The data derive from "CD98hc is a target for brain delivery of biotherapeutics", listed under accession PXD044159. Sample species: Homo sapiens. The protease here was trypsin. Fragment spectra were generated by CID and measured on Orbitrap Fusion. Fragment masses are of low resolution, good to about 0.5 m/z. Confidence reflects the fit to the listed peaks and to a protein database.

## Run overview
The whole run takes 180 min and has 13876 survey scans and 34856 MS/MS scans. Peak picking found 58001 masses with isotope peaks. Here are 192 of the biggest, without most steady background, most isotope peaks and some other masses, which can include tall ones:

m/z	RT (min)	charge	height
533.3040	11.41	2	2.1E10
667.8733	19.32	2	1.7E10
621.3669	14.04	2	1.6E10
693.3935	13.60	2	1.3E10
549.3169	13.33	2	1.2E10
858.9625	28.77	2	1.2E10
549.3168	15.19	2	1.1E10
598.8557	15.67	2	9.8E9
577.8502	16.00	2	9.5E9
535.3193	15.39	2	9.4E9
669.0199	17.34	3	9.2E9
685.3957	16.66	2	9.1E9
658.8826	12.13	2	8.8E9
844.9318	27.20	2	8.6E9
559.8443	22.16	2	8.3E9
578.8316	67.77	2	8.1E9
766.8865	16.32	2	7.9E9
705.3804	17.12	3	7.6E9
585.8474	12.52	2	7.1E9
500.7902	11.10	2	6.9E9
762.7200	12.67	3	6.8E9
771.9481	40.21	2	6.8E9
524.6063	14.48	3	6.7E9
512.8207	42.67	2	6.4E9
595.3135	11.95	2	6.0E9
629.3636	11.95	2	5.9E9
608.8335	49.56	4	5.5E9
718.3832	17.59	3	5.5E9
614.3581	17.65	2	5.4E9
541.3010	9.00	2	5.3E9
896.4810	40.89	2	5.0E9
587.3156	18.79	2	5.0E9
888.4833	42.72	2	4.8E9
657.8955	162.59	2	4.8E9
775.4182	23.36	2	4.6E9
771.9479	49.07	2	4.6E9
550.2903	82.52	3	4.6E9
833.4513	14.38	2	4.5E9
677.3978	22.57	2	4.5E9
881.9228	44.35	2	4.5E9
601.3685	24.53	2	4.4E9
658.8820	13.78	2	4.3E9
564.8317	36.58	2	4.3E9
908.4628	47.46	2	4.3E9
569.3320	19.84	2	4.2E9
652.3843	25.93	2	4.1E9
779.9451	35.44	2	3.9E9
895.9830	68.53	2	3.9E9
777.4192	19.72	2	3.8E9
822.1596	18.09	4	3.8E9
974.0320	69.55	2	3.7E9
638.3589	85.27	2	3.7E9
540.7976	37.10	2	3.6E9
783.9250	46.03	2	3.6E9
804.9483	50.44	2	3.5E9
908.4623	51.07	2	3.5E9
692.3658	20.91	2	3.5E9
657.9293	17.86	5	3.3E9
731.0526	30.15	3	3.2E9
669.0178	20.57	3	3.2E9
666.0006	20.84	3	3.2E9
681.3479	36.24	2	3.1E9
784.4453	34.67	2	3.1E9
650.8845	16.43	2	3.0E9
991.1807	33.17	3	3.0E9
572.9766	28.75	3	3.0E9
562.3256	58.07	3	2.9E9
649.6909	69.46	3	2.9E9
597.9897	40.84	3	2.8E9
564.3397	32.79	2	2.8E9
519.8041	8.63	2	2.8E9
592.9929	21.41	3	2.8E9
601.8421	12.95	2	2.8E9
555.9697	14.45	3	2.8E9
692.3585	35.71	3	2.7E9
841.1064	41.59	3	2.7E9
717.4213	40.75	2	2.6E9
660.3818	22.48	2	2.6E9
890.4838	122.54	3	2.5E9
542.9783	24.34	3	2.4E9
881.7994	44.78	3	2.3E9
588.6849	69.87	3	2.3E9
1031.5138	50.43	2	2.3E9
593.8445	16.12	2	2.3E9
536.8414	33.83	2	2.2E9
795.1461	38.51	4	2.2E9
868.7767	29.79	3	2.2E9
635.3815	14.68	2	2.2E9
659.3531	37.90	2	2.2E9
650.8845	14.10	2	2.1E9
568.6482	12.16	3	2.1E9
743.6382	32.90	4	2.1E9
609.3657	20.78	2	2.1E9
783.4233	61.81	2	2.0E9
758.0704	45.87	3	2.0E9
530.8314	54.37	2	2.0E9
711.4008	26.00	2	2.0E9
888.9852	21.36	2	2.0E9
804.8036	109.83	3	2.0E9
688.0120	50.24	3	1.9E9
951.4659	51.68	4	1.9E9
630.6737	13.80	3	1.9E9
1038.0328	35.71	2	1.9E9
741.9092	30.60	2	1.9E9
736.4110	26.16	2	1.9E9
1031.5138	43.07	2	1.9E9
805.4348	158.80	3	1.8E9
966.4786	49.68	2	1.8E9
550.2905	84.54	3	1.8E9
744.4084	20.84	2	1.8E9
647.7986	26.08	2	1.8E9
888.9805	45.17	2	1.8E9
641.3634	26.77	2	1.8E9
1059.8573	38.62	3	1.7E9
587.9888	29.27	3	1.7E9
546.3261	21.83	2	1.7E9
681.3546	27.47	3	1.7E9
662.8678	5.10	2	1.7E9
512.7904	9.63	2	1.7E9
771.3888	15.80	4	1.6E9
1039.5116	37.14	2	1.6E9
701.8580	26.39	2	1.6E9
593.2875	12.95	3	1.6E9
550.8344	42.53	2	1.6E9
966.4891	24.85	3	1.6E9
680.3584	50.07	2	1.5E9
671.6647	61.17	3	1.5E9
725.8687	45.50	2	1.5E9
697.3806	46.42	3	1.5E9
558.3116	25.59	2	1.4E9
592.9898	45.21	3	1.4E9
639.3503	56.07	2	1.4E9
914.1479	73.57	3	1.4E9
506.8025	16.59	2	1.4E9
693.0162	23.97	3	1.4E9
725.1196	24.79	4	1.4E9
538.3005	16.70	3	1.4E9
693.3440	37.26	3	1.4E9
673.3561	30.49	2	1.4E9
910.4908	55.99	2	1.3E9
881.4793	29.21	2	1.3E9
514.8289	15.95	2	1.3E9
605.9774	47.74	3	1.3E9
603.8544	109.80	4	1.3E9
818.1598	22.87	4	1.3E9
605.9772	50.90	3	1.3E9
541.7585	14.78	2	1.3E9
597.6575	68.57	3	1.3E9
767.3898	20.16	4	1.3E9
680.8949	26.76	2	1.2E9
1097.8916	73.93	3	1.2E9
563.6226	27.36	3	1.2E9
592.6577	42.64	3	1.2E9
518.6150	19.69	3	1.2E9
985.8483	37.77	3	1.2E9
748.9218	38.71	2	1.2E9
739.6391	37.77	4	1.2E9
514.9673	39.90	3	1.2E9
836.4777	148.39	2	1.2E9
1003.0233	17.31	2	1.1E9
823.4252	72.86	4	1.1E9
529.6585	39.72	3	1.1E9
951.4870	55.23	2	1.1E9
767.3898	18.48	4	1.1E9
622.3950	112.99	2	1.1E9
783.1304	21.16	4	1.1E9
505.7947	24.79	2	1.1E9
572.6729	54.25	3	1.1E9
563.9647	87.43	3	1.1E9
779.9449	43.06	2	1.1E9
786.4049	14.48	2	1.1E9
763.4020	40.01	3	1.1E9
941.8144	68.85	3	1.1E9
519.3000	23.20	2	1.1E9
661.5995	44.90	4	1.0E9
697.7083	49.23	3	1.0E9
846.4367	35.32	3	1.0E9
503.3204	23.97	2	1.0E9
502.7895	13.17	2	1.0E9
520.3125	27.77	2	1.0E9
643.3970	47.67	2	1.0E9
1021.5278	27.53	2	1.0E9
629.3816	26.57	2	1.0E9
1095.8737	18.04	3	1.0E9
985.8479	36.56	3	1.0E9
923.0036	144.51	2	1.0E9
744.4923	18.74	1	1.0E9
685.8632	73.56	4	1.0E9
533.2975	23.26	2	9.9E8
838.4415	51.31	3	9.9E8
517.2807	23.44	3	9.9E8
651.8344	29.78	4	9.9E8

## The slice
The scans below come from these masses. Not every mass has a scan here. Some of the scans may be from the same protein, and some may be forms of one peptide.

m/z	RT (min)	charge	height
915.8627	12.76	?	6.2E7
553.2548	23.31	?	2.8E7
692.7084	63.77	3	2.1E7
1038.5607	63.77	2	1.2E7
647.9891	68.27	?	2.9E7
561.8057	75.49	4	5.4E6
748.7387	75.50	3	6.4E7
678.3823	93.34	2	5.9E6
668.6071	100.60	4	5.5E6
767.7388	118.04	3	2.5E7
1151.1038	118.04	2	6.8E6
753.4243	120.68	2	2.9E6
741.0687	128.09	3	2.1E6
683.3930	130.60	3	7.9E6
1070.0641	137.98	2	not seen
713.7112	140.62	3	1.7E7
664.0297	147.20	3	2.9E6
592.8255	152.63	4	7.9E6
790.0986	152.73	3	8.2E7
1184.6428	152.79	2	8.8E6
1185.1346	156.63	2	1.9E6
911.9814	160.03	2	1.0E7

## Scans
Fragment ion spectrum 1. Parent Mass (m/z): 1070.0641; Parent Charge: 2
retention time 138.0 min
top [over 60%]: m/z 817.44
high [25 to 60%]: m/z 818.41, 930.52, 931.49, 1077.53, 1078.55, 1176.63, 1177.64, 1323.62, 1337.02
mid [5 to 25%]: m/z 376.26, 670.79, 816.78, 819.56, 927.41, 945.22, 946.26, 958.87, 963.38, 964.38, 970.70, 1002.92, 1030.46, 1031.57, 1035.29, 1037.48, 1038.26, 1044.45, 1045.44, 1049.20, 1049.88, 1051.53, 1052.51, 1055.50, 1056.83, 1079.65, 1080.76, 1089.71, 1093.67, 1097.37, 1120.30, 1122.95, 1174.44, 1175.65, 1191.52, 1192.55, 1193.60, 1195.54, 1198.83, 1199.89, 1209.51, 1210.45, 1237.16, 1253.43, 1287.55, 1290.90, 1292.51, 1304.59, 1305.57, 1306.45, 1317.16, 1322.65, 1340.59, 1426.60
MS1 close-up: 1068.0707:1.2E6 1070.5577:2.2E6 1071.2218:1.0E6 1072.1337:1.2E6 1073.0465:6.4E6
Possible identities:
1. AQGFTEDTIVFLPQTDK(+229.16), probability 90%
Peak labels:
y5 817.44
y5 isotope 818.41
y6 930.52
y7 1077.53
y8 1176.63
y6 isotope 931.49
b12 1322.65
b12-NH3 1305.57
b11 1209.51
b10-NH3 1045.44
b10-H2O 1044.45
b9 963.38
b11-NH3 1192.55
b11-H2O 1191.52
b12-H2O 1304.59
b11-NH3 isotope 1193.60
y15++ 970.70
b9 isotope 964.38
y1 376.26
b12-NH3 isotope 1306.45

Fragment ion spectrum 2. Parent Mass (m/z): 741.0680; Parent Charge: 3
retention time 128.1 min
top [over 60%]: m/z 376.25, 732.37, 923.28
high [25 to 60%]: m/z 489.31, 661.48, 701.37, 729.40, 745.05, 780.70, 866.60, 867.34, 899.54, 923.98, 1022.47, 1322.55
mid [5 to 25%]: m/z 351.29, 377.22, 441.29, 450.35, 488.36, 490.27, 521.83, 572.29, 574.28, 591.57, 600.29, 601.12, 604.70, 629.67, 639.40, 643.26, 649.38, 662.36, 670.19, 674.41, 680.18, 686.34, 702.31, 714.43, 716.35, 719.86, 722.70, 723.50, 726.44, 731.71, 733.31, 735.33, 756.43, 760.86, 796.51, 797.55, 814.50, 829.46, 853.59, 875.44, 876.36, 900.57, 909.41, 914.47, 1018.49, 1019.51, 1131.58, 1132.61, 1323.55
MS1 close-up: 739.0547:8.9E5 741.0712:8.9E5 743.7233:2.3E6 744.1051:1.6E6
Possible identities: no confident match

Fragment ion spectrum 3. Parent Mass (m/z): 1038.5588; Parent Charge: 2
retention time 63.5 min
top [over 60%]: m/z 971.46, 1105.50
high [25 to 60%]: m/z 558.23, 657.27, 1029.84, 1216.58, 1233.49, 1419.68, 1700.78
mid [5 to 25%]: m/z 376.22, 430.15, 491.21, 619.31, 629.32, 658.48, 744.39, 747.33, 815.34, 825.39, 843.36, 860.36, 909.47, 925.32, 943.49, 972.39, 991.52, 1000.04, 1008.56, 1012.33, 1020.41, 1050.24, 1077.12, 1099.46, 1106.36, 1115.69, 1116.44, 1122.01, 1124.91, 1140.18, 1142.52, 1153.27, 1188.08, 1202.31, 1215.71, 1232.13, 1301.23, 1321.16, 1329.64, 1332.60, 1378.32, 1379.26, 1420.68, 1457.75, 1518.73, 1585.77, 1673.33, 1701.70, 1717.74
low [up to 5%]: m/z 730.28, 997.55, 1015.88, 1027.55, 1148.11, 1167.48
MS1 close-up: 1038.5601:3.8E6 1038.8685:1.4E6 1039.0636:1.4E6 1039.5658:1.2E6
Possible identities:
1. (+229.16)-EAQVSVQPNFQQDK(+229.16), probability 99%
Peak labels:
y7 1105.50
b7 971.46
y10 1419.68
b13 1700.78
y8-NH3 1216.58
b3 558.23
y8 1233.49
b4 657.27
b6 843.36
y1 376.22
b5 744.39
b6-H2O 825.39
y11 1518.73
y9 1332.60
y7 isotope 1106.36
y6 1008.56
y2 491.21
b2 430.15
b13 isotope 1701.70
y3 619.31
a7 943.49
b10 1329.64
b7 isotope 972.39
y13 1717.74
a4 629.32
b11 1457.75
y10 isotope 1420.68
b12 1585.77
y4 747.33
y6-NH3 991.52
y4-NH3 730.28

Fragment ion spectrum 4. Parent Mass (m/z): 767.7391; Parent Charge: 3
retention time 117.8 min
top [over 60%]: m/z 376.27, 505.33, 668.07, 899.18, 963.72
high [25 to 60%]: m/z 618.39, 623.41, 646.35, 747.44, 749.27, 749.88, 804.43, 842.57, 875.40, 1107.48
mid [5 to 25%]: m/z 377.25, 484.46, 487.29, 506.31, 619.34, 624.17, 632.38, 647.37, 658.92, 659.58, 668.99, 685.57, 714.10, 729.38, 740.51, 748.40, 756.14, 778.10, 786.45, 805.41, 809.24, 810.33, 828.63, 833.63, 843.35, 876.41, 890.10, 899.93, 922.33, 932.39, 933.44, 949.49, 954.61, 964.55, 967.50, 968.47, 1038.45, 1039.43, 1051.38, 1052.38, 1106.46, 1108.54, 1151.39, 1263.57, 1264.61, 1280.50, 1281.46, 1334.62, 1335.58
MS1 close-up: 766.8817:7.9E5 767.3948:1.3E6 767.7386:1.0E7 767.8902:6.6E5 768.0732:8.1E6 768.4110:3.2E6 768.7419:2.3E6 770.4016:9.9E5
Possible identities:
1. (+229.16)-DTSITQGPSFAYGELEK(+229.16), probability 99%
Peak labels:
y2 505.33
b15++ 899.18
b11++ 668.07
y1 376.27
b16++ 963.72
b6 875.40
b4 646.35
y5 804.43
b14++ 842.57
y3 618.39
b10-H2O++ 623.41
b12++ 749.27
y4 or b5 747.44
y6 967.50
b6 isotope 876.41
y5 isotope 805.41
y2 isotope 506.31
y11++ 714.10
b4 isotope 647.37
y7 1038.45
y6 isotope 968.47
b11 1334.62
b7 932.39
b10 1263.57
b11 isotope 1335.58
y12++ or b13++ 778.10
y6++ 484.46
y7 isotope 1039.43
y3 isotope 619.34
y2-H2O 487.29
y10++ 685.57
y1 isotope 377.25
b12-H2O++ 740.51
b10 isotope 1264.61
y13++ 828.63
b7 isotope 933.44
b16-H2O++ 954.61
b11-H2O++ 658.92
b15-H2O++ 890.10
y5-H2O 786.45
b14-H2O++ 833.63
b10++ 632.38
y6-H2O 949.49

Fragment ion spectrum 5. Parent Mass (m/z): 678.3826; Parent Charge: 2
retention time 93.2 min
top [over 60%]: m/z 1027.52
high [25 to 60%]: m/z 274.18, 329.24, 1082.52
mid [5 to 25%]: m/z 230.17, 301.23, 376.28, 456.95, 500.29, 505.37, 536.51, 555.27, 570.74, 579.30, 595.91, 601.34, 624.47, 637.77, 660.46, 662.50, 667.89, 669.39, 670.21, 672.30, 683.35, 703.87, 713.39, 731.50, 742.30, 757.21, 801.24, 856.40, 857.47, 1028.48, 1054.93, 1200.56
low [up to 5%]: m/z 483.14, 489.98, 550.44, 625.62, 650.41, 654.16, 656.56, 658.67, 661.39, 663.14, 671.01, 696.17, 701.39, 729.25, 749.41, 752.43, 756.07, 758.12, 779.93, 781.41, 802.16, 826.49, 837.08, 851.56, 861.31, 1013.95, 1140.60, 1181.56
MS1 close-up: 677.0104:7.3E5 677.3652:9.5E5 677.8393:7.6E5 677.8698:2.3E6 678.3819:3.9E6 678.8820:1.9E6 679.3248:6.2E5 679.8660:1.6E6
Possible identities:
1. (+229.16)-VPEMAVPEVR, probability 99%
Peak labels:
y9 1027.52
b8 1082.52
b1 329.24
y2 274.18
a1 301.23
parent-H2O++ 669.39
b6 856.40
y9 isotope 1028.48
y7 801.24
b3 555.27
b6 isotope 857.47
y4 500.29
y4-NH3 483.14
b9 1181.56
y7 isotope 802.16

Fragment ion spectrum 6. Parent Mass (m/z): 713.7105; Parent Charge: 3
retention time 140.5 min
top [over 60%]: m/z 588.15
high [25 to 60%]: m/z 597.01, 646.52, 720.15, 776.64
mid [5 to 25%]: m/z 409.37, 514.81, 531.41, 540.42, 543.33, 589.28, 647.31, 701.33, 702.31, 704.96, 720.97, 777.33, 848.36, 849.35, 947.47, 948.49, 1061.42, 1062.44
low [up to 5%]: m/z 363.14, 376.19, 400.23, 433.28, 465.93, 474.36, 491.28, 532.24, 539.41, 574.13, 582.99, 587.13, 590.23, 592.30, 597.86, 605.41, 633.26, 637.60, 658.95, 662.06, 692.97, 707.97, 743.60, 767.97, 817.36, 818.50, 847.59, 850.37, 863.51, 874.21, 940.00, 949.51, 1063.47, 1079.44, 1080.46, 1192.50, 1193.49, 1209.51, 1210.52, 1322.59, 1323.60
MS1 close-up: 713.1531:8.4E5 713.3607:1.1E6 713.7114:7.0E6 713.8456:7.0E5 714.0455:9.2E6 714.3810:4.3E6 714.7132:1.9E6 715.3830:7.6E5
Possible identities:
1. AQGFTEDTIVFLPQTDK(+229.16), probability 99%
Peak labels:
y4 720.15
b13-H2O++ 701.33
y5++ 409.37
y4 isotope 720.97
b10 1062.44
y6++ 465.93
y5 817.36
b12 1322.59
y7++ 539.41
b12++ 662.06
b10 isotope 1063.47

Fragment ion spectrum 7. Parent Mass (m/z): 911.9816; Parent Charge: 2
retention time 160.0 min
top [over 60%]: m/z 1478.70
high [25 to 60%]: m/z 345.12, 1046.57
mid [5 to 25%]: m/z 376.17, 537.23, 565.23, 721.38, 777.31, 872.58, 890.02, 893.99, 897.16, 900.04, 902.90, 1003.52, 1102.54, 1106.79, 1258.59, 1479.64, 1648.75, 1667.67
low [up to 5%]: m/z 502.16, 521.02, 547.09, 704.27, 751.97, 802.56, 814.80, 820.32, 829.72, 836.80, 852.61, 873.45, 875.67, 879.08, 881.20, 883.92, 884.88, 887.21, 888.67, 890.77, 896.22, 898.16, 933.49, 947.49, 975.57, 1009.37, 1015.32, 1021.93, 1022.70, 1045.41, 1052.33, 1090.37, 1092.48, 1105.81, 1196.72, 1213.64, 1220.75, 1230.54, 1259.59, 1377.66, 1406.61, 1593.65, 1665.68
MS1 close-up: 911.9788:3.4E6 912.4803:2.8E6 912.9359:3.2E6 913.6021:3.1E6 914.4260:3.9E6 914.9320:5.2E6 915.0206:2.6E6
Possible identities:
1. (+229.16)-N(+0.98)GYPDLIVGAFGVDR, probability 99%
Peak labels:
y14 1478.70
y10 1046.57
b1 345.12
b5 777.31
y12 1258.59
y14 isotope 1479.64
b14 1648.75
parent-H2O++ 902.90
b3 565.23
b8 1102.54
y7 721.38
a3 537.23
b7 1003.52
y9 933.49
y8 820.32
b10 1230.54
y7-NH3 704.27
b10-NH3 1213.64
b11 1377.66
a7 975.57
y12 isotope 1259.59

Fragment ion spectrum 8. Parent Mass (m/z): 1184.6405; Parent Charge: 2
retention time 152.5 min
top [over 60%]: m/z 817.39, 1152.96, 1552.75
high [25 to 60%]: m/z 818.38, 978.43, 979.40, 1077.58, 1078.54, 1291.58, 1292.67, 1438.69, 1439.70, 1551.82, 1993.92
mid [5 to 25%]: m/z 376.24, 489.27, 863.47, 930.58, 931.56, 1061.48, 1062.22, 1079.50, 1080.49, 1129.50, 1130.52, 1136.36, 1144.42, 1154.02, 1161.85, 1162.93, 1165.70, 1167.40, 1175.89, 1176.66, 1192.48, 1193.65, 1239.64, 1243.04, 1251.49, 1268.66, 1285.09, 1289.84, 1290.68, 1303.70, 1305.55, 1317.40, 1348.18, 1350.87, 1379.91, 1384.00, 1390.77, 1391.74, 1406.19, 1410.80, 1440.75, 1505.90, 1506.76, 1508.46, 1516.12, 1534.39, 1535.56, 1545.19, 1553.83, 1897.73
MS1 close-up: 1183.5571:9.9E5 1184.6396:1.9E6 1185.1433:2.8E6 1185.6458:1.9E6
Relative to scan 1, the neutral mass is about 229.15 Da heavier. Shared peaks include that scan's y1, y5, y6, y7 and y8. Shifted by that mass: scan 1's b9 to 1192.48, b11 to 1438.69, b12 to 1551.82.
Possible identities:
1. (+229.16)-AQGFTEDTIVFLPQTDK(+229.16), probability 99%
Peak labels:
y5 817.39
b7 978.43
b11 1438.69
b12 1551.82
b11 isotope 1439.70
y5 isotope 818.38
b7 isotope 979.40
b10 1291.58
y7 1077.58
b9 1192.48
b8 1079.50
y10 1390.77
y6 930.58
y1 376.24
y10 isotope 1391.74
y9 1289.84
y6 isotope 931.56
y8 1176.66
b6 863.47
b8 isotope 1080.49
b8-H2O 1061.48
y9 isotope 1290.68
y11 1505.90
a11 1410.80

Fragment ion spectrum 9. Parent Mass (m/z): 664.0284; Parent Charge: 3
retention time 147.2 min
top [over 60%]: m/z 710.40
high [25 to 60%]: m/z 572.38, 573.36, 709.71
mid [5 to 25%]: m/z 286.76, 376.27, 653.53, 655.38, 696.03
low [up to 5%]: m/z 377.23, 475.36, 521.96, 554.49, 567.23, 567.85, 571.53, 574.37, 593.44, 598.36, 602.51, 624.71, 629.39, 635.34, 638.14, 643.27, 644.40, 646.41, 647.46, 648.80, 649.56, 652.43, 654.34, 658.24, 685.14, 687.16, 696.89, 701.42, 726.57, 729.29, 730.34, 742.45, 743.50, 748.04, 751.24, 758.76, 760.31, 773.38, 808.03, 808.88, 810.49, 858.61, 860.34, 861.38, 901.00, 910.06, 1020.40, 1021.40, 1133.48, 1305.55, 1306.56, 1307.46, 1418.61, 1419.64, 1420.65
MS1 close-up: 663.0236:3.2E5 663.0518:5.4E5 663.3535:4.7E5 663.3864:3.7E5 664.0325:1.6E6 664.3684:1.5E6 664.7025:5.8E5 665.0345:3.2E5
Possible identities:
1. (+229.16)-AADELMC(+57.02)IDGIPVK(+229.16), probability 99%
Peak labels:
y3 572.38
b11++ 709.71
y3 isotope 573.36
b10++ 653.53
y3++ 286.76
y1 376.27
parent-H2O+++ 658.24
b13++ 808.03
b10-H2O++ 644.40
b8++ 567.23
b11 1418.61
b10 1305.55
b6 860.34
b7 1020.40
y1 isotope 377.23
b6 isotope 861.38
b7 isotope 1021.40
b8 1133.48

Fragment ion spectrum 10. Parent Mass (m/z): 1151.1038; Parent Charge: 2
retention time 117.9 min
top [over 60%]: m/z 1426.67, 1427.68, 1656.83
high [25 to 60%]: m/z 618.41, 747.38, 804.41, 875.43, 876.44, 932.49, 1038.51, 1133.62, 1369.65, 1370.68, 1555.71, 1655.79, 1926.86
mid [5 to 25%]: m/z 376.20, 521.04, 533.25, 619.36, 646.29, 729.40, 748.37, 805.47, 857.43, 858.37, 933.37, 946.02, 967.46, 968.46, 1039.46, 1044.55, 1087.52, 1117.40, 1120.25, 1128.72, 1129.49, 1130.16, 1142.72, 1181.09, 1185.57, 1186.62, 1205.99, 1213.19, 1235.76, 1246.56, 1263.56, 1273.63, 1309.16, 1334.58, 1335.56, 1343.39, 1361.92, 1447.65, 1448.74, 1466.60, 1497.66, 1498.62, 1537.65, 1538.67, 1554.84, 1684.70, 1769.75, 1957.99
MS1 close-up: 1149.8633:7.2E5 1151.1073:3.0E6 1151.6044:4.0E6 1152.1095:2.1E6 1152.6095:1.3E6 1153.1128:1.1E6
The same neutral mass as scan 4, at another charge and at about the same time. The peaks in common include scan 4's b7, b10, b11, y1, y3, y5, y6 and y7.
Possible identities:
1. (+229.16)-DTSITQGPSFAYGELEK(+229.16), probability 99%
Peak labels:
y11 1426.67
b6 875.43
b7 932.49
y3 618.41
b5 or y4 747.38
y10 1369.65
y13 1655.79
y7 1038.51
y5 804.41
b6 isotope 876.44
b4 646.29
b3 533.25
y6 967.46
b13-NH3 isotope 1538.67
b13-NH3 1537.65
b11 isotope 1335.56
y12 1554.84
b11 1334.58
b10 1263.56
y7 isotope 1039.46
y1 376.20
y5 isotope 805.47
b10-NH3 1246.56
b6-H2O 857.43
b5-H2O or y4-H2O 729.40
b12 1497.66
y8 1185.57
y3 isotope 619.36
b7 isotope 933.37

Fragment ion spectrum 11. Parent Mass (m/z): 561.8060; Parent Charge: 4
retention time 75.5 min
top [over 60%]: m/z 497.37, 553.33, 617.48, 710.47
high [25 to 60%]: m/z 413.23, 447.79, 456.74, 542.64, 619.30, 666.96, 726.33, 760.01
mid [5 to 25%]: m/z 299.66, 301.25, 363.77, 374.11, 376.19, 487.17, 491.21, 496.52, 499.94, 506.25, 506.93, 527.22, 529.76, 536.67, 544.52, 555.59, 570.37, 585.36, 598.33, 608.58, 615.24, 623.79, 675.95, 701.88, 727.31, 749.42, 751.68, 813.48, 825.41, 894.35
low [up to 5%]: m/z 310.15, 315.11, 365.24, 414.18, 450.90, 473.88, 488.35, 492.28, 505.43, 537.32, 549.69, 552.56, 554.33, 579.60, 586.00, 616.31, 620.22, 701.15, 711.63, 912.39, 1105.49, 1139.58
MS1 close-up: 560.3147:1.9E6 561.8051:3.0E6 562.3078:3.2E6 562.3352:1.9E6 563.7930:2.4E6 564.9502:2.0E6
Relative to scan 3, this peptide measures about 168.09 Da heavier. Recurring here: that scan's y1, y2, y3 and y7. Shifted by that mass: that scan's b2 to 598.33 (b4 here), b3 to 726.33 (b5 here), b4 to 825.41 (b6 here), b5 to 912.39 (b7 here), b7 to 1139.58 (b9 here).
Possible identities:
1. (+229.16)-APEAQVSVQPNFQQDK(+229.16), probability 99%
Peak labels:
b8-H2O++ 497.37
y8++ 617.48
y7++ 553.33
y10++ 710.47
b6++ 413.23
y3 619.30
y9++ 666.96
y5++ 447.79
b5 726.33
b7++ 456.74
y11++ 760.01
y2 491.21
y1 376.19
b8++ 506.25
b9++ 570.37
b12++ 749.42
b6 825.41
b4++ 299.66
b4 598.33
b3 527.22
b5 isotope 727.31
b11++ 675.95
b13++ 813.48
y4++ 374.11
b9 1139.58
y3 isotope 620.22
y3++ 310.15
y2 isotope 492.28
y7 1105.49
b7 912.39

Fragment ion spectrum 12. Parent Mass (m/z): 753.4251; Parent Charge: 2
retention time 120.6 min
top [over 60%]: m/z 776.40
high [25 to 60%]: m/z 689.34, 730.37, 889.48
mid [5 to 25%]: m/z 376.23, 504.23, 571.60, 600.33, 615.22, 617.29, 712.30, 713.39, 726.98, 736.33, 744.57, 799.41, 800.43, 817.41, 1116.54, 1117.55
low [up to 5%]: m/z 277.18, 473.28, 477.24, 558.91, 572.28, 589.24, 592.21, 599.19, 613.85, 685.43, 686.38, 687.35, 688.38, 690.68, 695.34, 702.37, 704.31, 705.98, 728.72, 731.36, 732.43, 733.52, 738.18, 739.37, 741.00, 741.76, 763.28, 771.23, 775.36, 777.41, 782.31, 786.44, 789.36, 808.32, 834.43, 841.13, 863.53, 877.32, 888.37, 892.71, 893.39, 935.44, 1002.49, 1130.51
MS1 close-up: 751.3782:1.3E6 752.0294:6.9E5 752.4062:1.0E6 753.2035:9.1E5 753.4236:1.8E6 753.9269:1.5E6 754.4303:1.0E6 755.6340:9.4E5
Possible identities:
1. FEINLISPDTK(+229.16), probability 99%
Peak labels:
y5 776.40
y4 689.34
b6 730.37
y6 889.48
b5 617.29
b6-NH3 713.39
parent-H2O++ 744.57
b7 817.41
b7-NH3 800.43
b6-H2O 712.30
b7-H2O 799.41
y1 376.23
b4 504.23
b5-NH3 600.33
y8 1116.54
y5 isotope 777.41
a6 702.37
b6 isotope 731.36
y7 1002.49
a7 789.36
y2 477.24
b5-H2O 599.19
b2 277.18
b10 1130.51

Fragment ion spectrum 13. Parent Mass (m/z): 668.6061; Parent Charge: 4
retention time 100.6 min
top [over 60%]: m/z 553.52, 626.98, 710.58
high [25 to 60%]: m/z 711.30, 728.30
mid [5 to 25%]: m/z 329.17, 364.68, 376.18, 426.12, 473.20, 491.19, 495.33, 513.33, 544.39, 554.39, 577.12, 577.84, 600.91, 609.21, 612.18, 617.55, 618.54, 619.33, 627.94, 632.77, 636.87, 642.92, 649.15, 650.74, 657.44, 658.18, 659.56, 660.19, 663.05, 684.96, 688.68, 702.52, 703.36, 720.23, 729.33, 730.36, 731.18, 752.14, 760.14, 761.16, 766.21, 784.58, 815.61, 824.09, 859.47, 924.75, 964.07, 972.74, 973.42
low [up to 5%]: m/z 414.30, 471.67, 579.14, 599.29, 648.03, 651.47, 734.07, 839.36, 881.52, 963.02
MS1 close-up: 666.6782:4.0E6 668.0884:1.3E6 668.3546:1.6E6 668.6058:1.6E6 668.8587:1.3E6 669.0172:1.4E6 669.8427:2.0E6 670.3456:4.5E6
Against scan 11, the neutral mass is about 427.20 Da heavier. Recurring here: that scan's y1, y2, y3, y7++, y10++ and y11++. Shifted by that mass, divided by the ion's charge: scan 11's b4++ to 513.33 (b8++ here), b6++ to 626.98 (b10++ here), b8++ to 720.23 (b12++ here).
Possible identities:
1. (+229.16)-DLQAAPEAQVSVQPNFQQDK(+229.16), probability 99%
Peak labels:
b10++ 626.98
y7++ 553.52
y10++ 710.58
b5-NH3 or b12-H2O++ 711.30
b5 728.30
y11++ 760.14
b5 isotope 729.33
y2 491.19
y15++ 972.74
b8++ 513.33
y12++ 824.09
y1 376.18
y13++ 859.47
y3 619.33
b12++ 720.23
b4 657.44
y2-H2O 473.20

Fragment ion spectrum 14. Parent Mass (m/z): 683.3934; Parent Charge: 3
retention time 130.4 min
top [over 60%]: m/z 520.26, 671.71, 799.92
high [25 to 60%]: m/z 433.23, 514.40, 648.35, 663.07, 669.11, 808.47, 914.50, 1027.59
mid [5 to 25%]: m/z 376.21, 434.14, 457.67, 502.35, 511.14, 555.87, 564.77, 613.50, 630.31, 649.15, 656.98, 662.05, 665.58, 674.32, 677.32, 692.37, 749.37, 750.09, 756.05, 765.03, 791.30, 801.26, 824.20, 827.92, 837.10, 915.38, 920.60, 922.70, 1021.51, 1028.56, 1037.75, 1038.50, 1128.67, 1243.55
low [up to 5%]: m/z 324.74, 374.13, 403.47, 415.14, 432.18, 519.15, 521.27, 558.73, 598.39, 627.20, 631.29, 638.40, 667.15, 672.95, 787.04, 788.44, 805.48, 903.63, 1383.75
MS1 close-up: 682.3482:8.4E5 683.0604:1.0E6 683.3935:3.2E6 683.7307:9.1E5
Possible identities:
1. (+229.16)-IDTIEIITDR(+0.98)QSGK(+229.16), probability 90%
Peak labels:
b12-H2O++ or b12-NH3++ 799.92
y3 520.26
y2 433.23
b12++ 808.47
b7++ 514.40
b7 1027.59
b6 914.50
y4 648.35
b11++ 765.03
y1 376.21
b8++ 564.77
b10-NH3++ or b10-H2O++ 692.37
parent-H2O+++ 677.32
b8-H2O++ 555.87
b7 isotope 1028.56
b5 801.26
b13++ 837.10
y7-H2O++ or y3-H2O 502.35
b11-H2O++ 756.05
b13-H2O++ 827.92
b6++ 457.67
b9 1243.55
y7++ 511.14
b6 isotope 915.38
b8 1128.67
y2 isotope 434.14
y4-H2O 630.31
y7 1021.51
y5-NH3 788.44
y3 isotope 521.27
y5 805.48
y8-H2O++ 558.73
y4++ 324.74

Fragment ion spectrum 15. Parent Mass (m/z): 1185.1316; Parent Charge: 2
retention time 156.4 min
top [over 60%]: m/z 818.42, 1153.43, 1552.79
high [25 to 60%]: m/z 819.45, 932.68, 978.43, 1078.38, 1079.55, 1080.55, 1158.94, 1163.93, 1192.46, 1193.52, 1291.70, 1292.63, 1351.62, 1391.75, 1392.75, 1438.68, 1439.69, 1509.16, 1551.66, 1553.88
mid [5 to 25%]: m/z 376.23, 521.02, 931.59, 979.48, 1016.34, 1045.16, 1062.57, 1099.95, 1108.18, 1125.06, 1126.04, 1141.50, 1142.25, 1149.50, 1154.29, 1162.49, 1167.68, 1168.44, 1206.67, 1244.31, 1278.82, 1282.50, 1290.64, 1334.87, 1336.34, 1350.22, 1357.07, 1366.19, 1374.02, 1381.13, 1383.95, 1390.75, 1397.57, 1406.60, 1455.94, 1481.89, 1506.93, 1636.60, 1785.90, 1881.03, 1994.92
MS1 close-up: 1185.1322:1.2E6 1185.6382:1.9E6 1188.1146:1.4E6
Against scan 8, the neutral mass is about 0.98 Da heavier. Recurring here: scan 8's b7, b9, b10, b11, b12 and y1.
Possible identities:
1. (+229.16)-AQGFTEDTIVFLPQ(+0.98)TDK(+229.16), probability 90%
Peak labels:
y5 818.42
b7 978.43
b10 1291.70
y10 1391.75
y7 1078.38
b12 1551.66
b10 isotope 1292.63
b11 1438.68
y5 isotope 819.45
y10 isotope 1392.75
b9 1192.46
y1 376.23
y6 931.59
b7 isotope 979.48
y9 1290.64
y11 1506.93

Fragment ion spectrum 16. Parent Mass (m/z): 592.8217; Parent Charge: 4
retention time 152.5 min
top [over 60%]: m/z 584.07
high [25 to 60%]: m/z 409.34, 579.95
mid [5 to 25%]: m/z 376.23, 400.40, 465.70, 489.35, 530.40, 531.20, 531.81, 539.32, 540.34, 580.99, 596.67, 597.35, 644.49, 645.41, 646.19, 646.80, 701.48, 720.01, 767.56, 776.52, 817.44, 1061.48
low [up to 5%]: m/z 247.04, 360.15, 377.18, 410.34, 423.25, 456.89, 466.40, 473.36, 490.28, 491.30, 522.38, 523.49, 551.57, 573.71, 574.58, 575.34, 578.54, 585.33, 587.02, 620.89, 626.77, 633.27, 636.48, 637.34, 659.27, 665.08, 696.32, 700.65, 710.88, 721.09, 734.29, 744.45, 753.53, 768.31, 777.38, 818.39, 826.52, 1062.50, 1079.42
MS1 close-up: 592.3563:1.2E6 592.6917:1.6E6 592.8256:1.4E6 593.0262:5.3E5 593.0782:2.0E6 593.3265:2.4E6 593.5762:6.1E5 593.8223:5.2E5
Same neutral mass as scan 8, at another charge and at about the same time. The peaks in common include scan 8's b8, y1 and y5.
Possible identities:
1. (+229.16)-AQGFTEDTIVFLPQTDK(+229.16), probability 90%
Peak labels:
y5++ 409.34
y8-H2O++ 579.95
b8++ 540.34
b10++ 646.80
y1 376.23
b8-H2O++ 531.20
b9++ 596.67
y6++ 465.70
b11++ 720.01
b12++ 776.52
y7++ 539.32
y5 817.44
b8-H2O 1061.48
y5 isotope 818.39
y1 isotope 377.18
b4 633.27
y2 491.30
y11++ 753.53
b5 734.29
b8 1079.42

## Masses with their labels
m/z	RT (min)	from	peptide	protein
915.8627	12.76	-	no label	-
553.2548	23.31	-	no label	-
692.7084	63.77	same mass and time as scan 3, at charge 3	(+229.16)-EAQVSVQPNFQQDK(+229.16)	PTGDS
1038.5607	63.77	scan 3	(+229.16)-EAQVSVQPNFQQDK(+229.16)	PTGDS
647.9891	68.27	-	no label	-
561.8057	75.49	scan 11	(+229.16)-APEAQVSVQPNFQQDK(+229.16)	PTGDS
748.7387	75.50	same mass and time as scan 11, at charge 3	(+229.16)-APEAQVSVQPNFQQDK(+229.16)	PTGDS
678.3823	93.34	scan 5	(+229.16)-VPEMAVPEVR	PRX
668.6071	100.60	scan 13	(+229.16)-DLQAAPEAQVSVQPNFQQDK(+229.16)	PTGDS
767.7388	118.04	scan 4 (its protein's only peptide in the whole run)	(+229.16)-DTSITQGPSFAYGELEK(+229.16)	MYH11 (or a close relative) (rests on one peptide)
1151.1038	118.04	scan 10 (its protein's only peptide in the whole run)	(+229.16)-DTSITQGPSFAYGELEK(+229.16)	MYH11 (or a close relative) (rests on one peptide)
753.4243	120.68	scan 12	FEINLISPDTK(+229.16)	TBC1D4
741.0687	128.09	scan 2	no label	-
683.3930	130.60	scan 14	(+229.16)-IDTIEIITDR(+0.98)QSGK(+229.16)	HNRNPA2B1
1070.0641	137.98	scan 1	AQGFTEDTIVFLPQTDK(+229.16)	PTGDS
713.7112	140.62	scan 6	AQGFTEDTIVFLPQTDK(+229.16)	PTGDS
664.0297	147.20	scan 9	(+229.16)-AADELMC(+57.02)IDGIPVK(+229.16)	MAGI3
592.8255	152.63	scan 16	(+229.16)-AQGFTEDTIVFLPQTDK(+229.16)	PTGDS
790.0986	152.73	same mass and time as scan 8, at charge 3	(+229.16)-AQGFTEDTIVFLPQTDK(+229.16)	PTGDS
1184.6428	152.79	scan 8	(+229.16)-AQGFTEDTIVFLPQTDK(+229.16)	PTGDS
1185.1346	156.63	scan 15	(+229.16)-AQGFTEDTIVFLPQ(+0.98)TDK(+229.16)	PTGDS
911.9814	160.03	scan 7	(+229.16)-N(+0.98)GYPDLIVGAFGVDR	ITGAV

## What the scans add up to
- Scans 1, 3, 6, 8, 11, 13, 15 and 16: 4 peptides of Prostaglandin-H2 D-isomerase (PTGDS, P41222). These scans cover residues 19-38 and 169-185 of its 190 residues.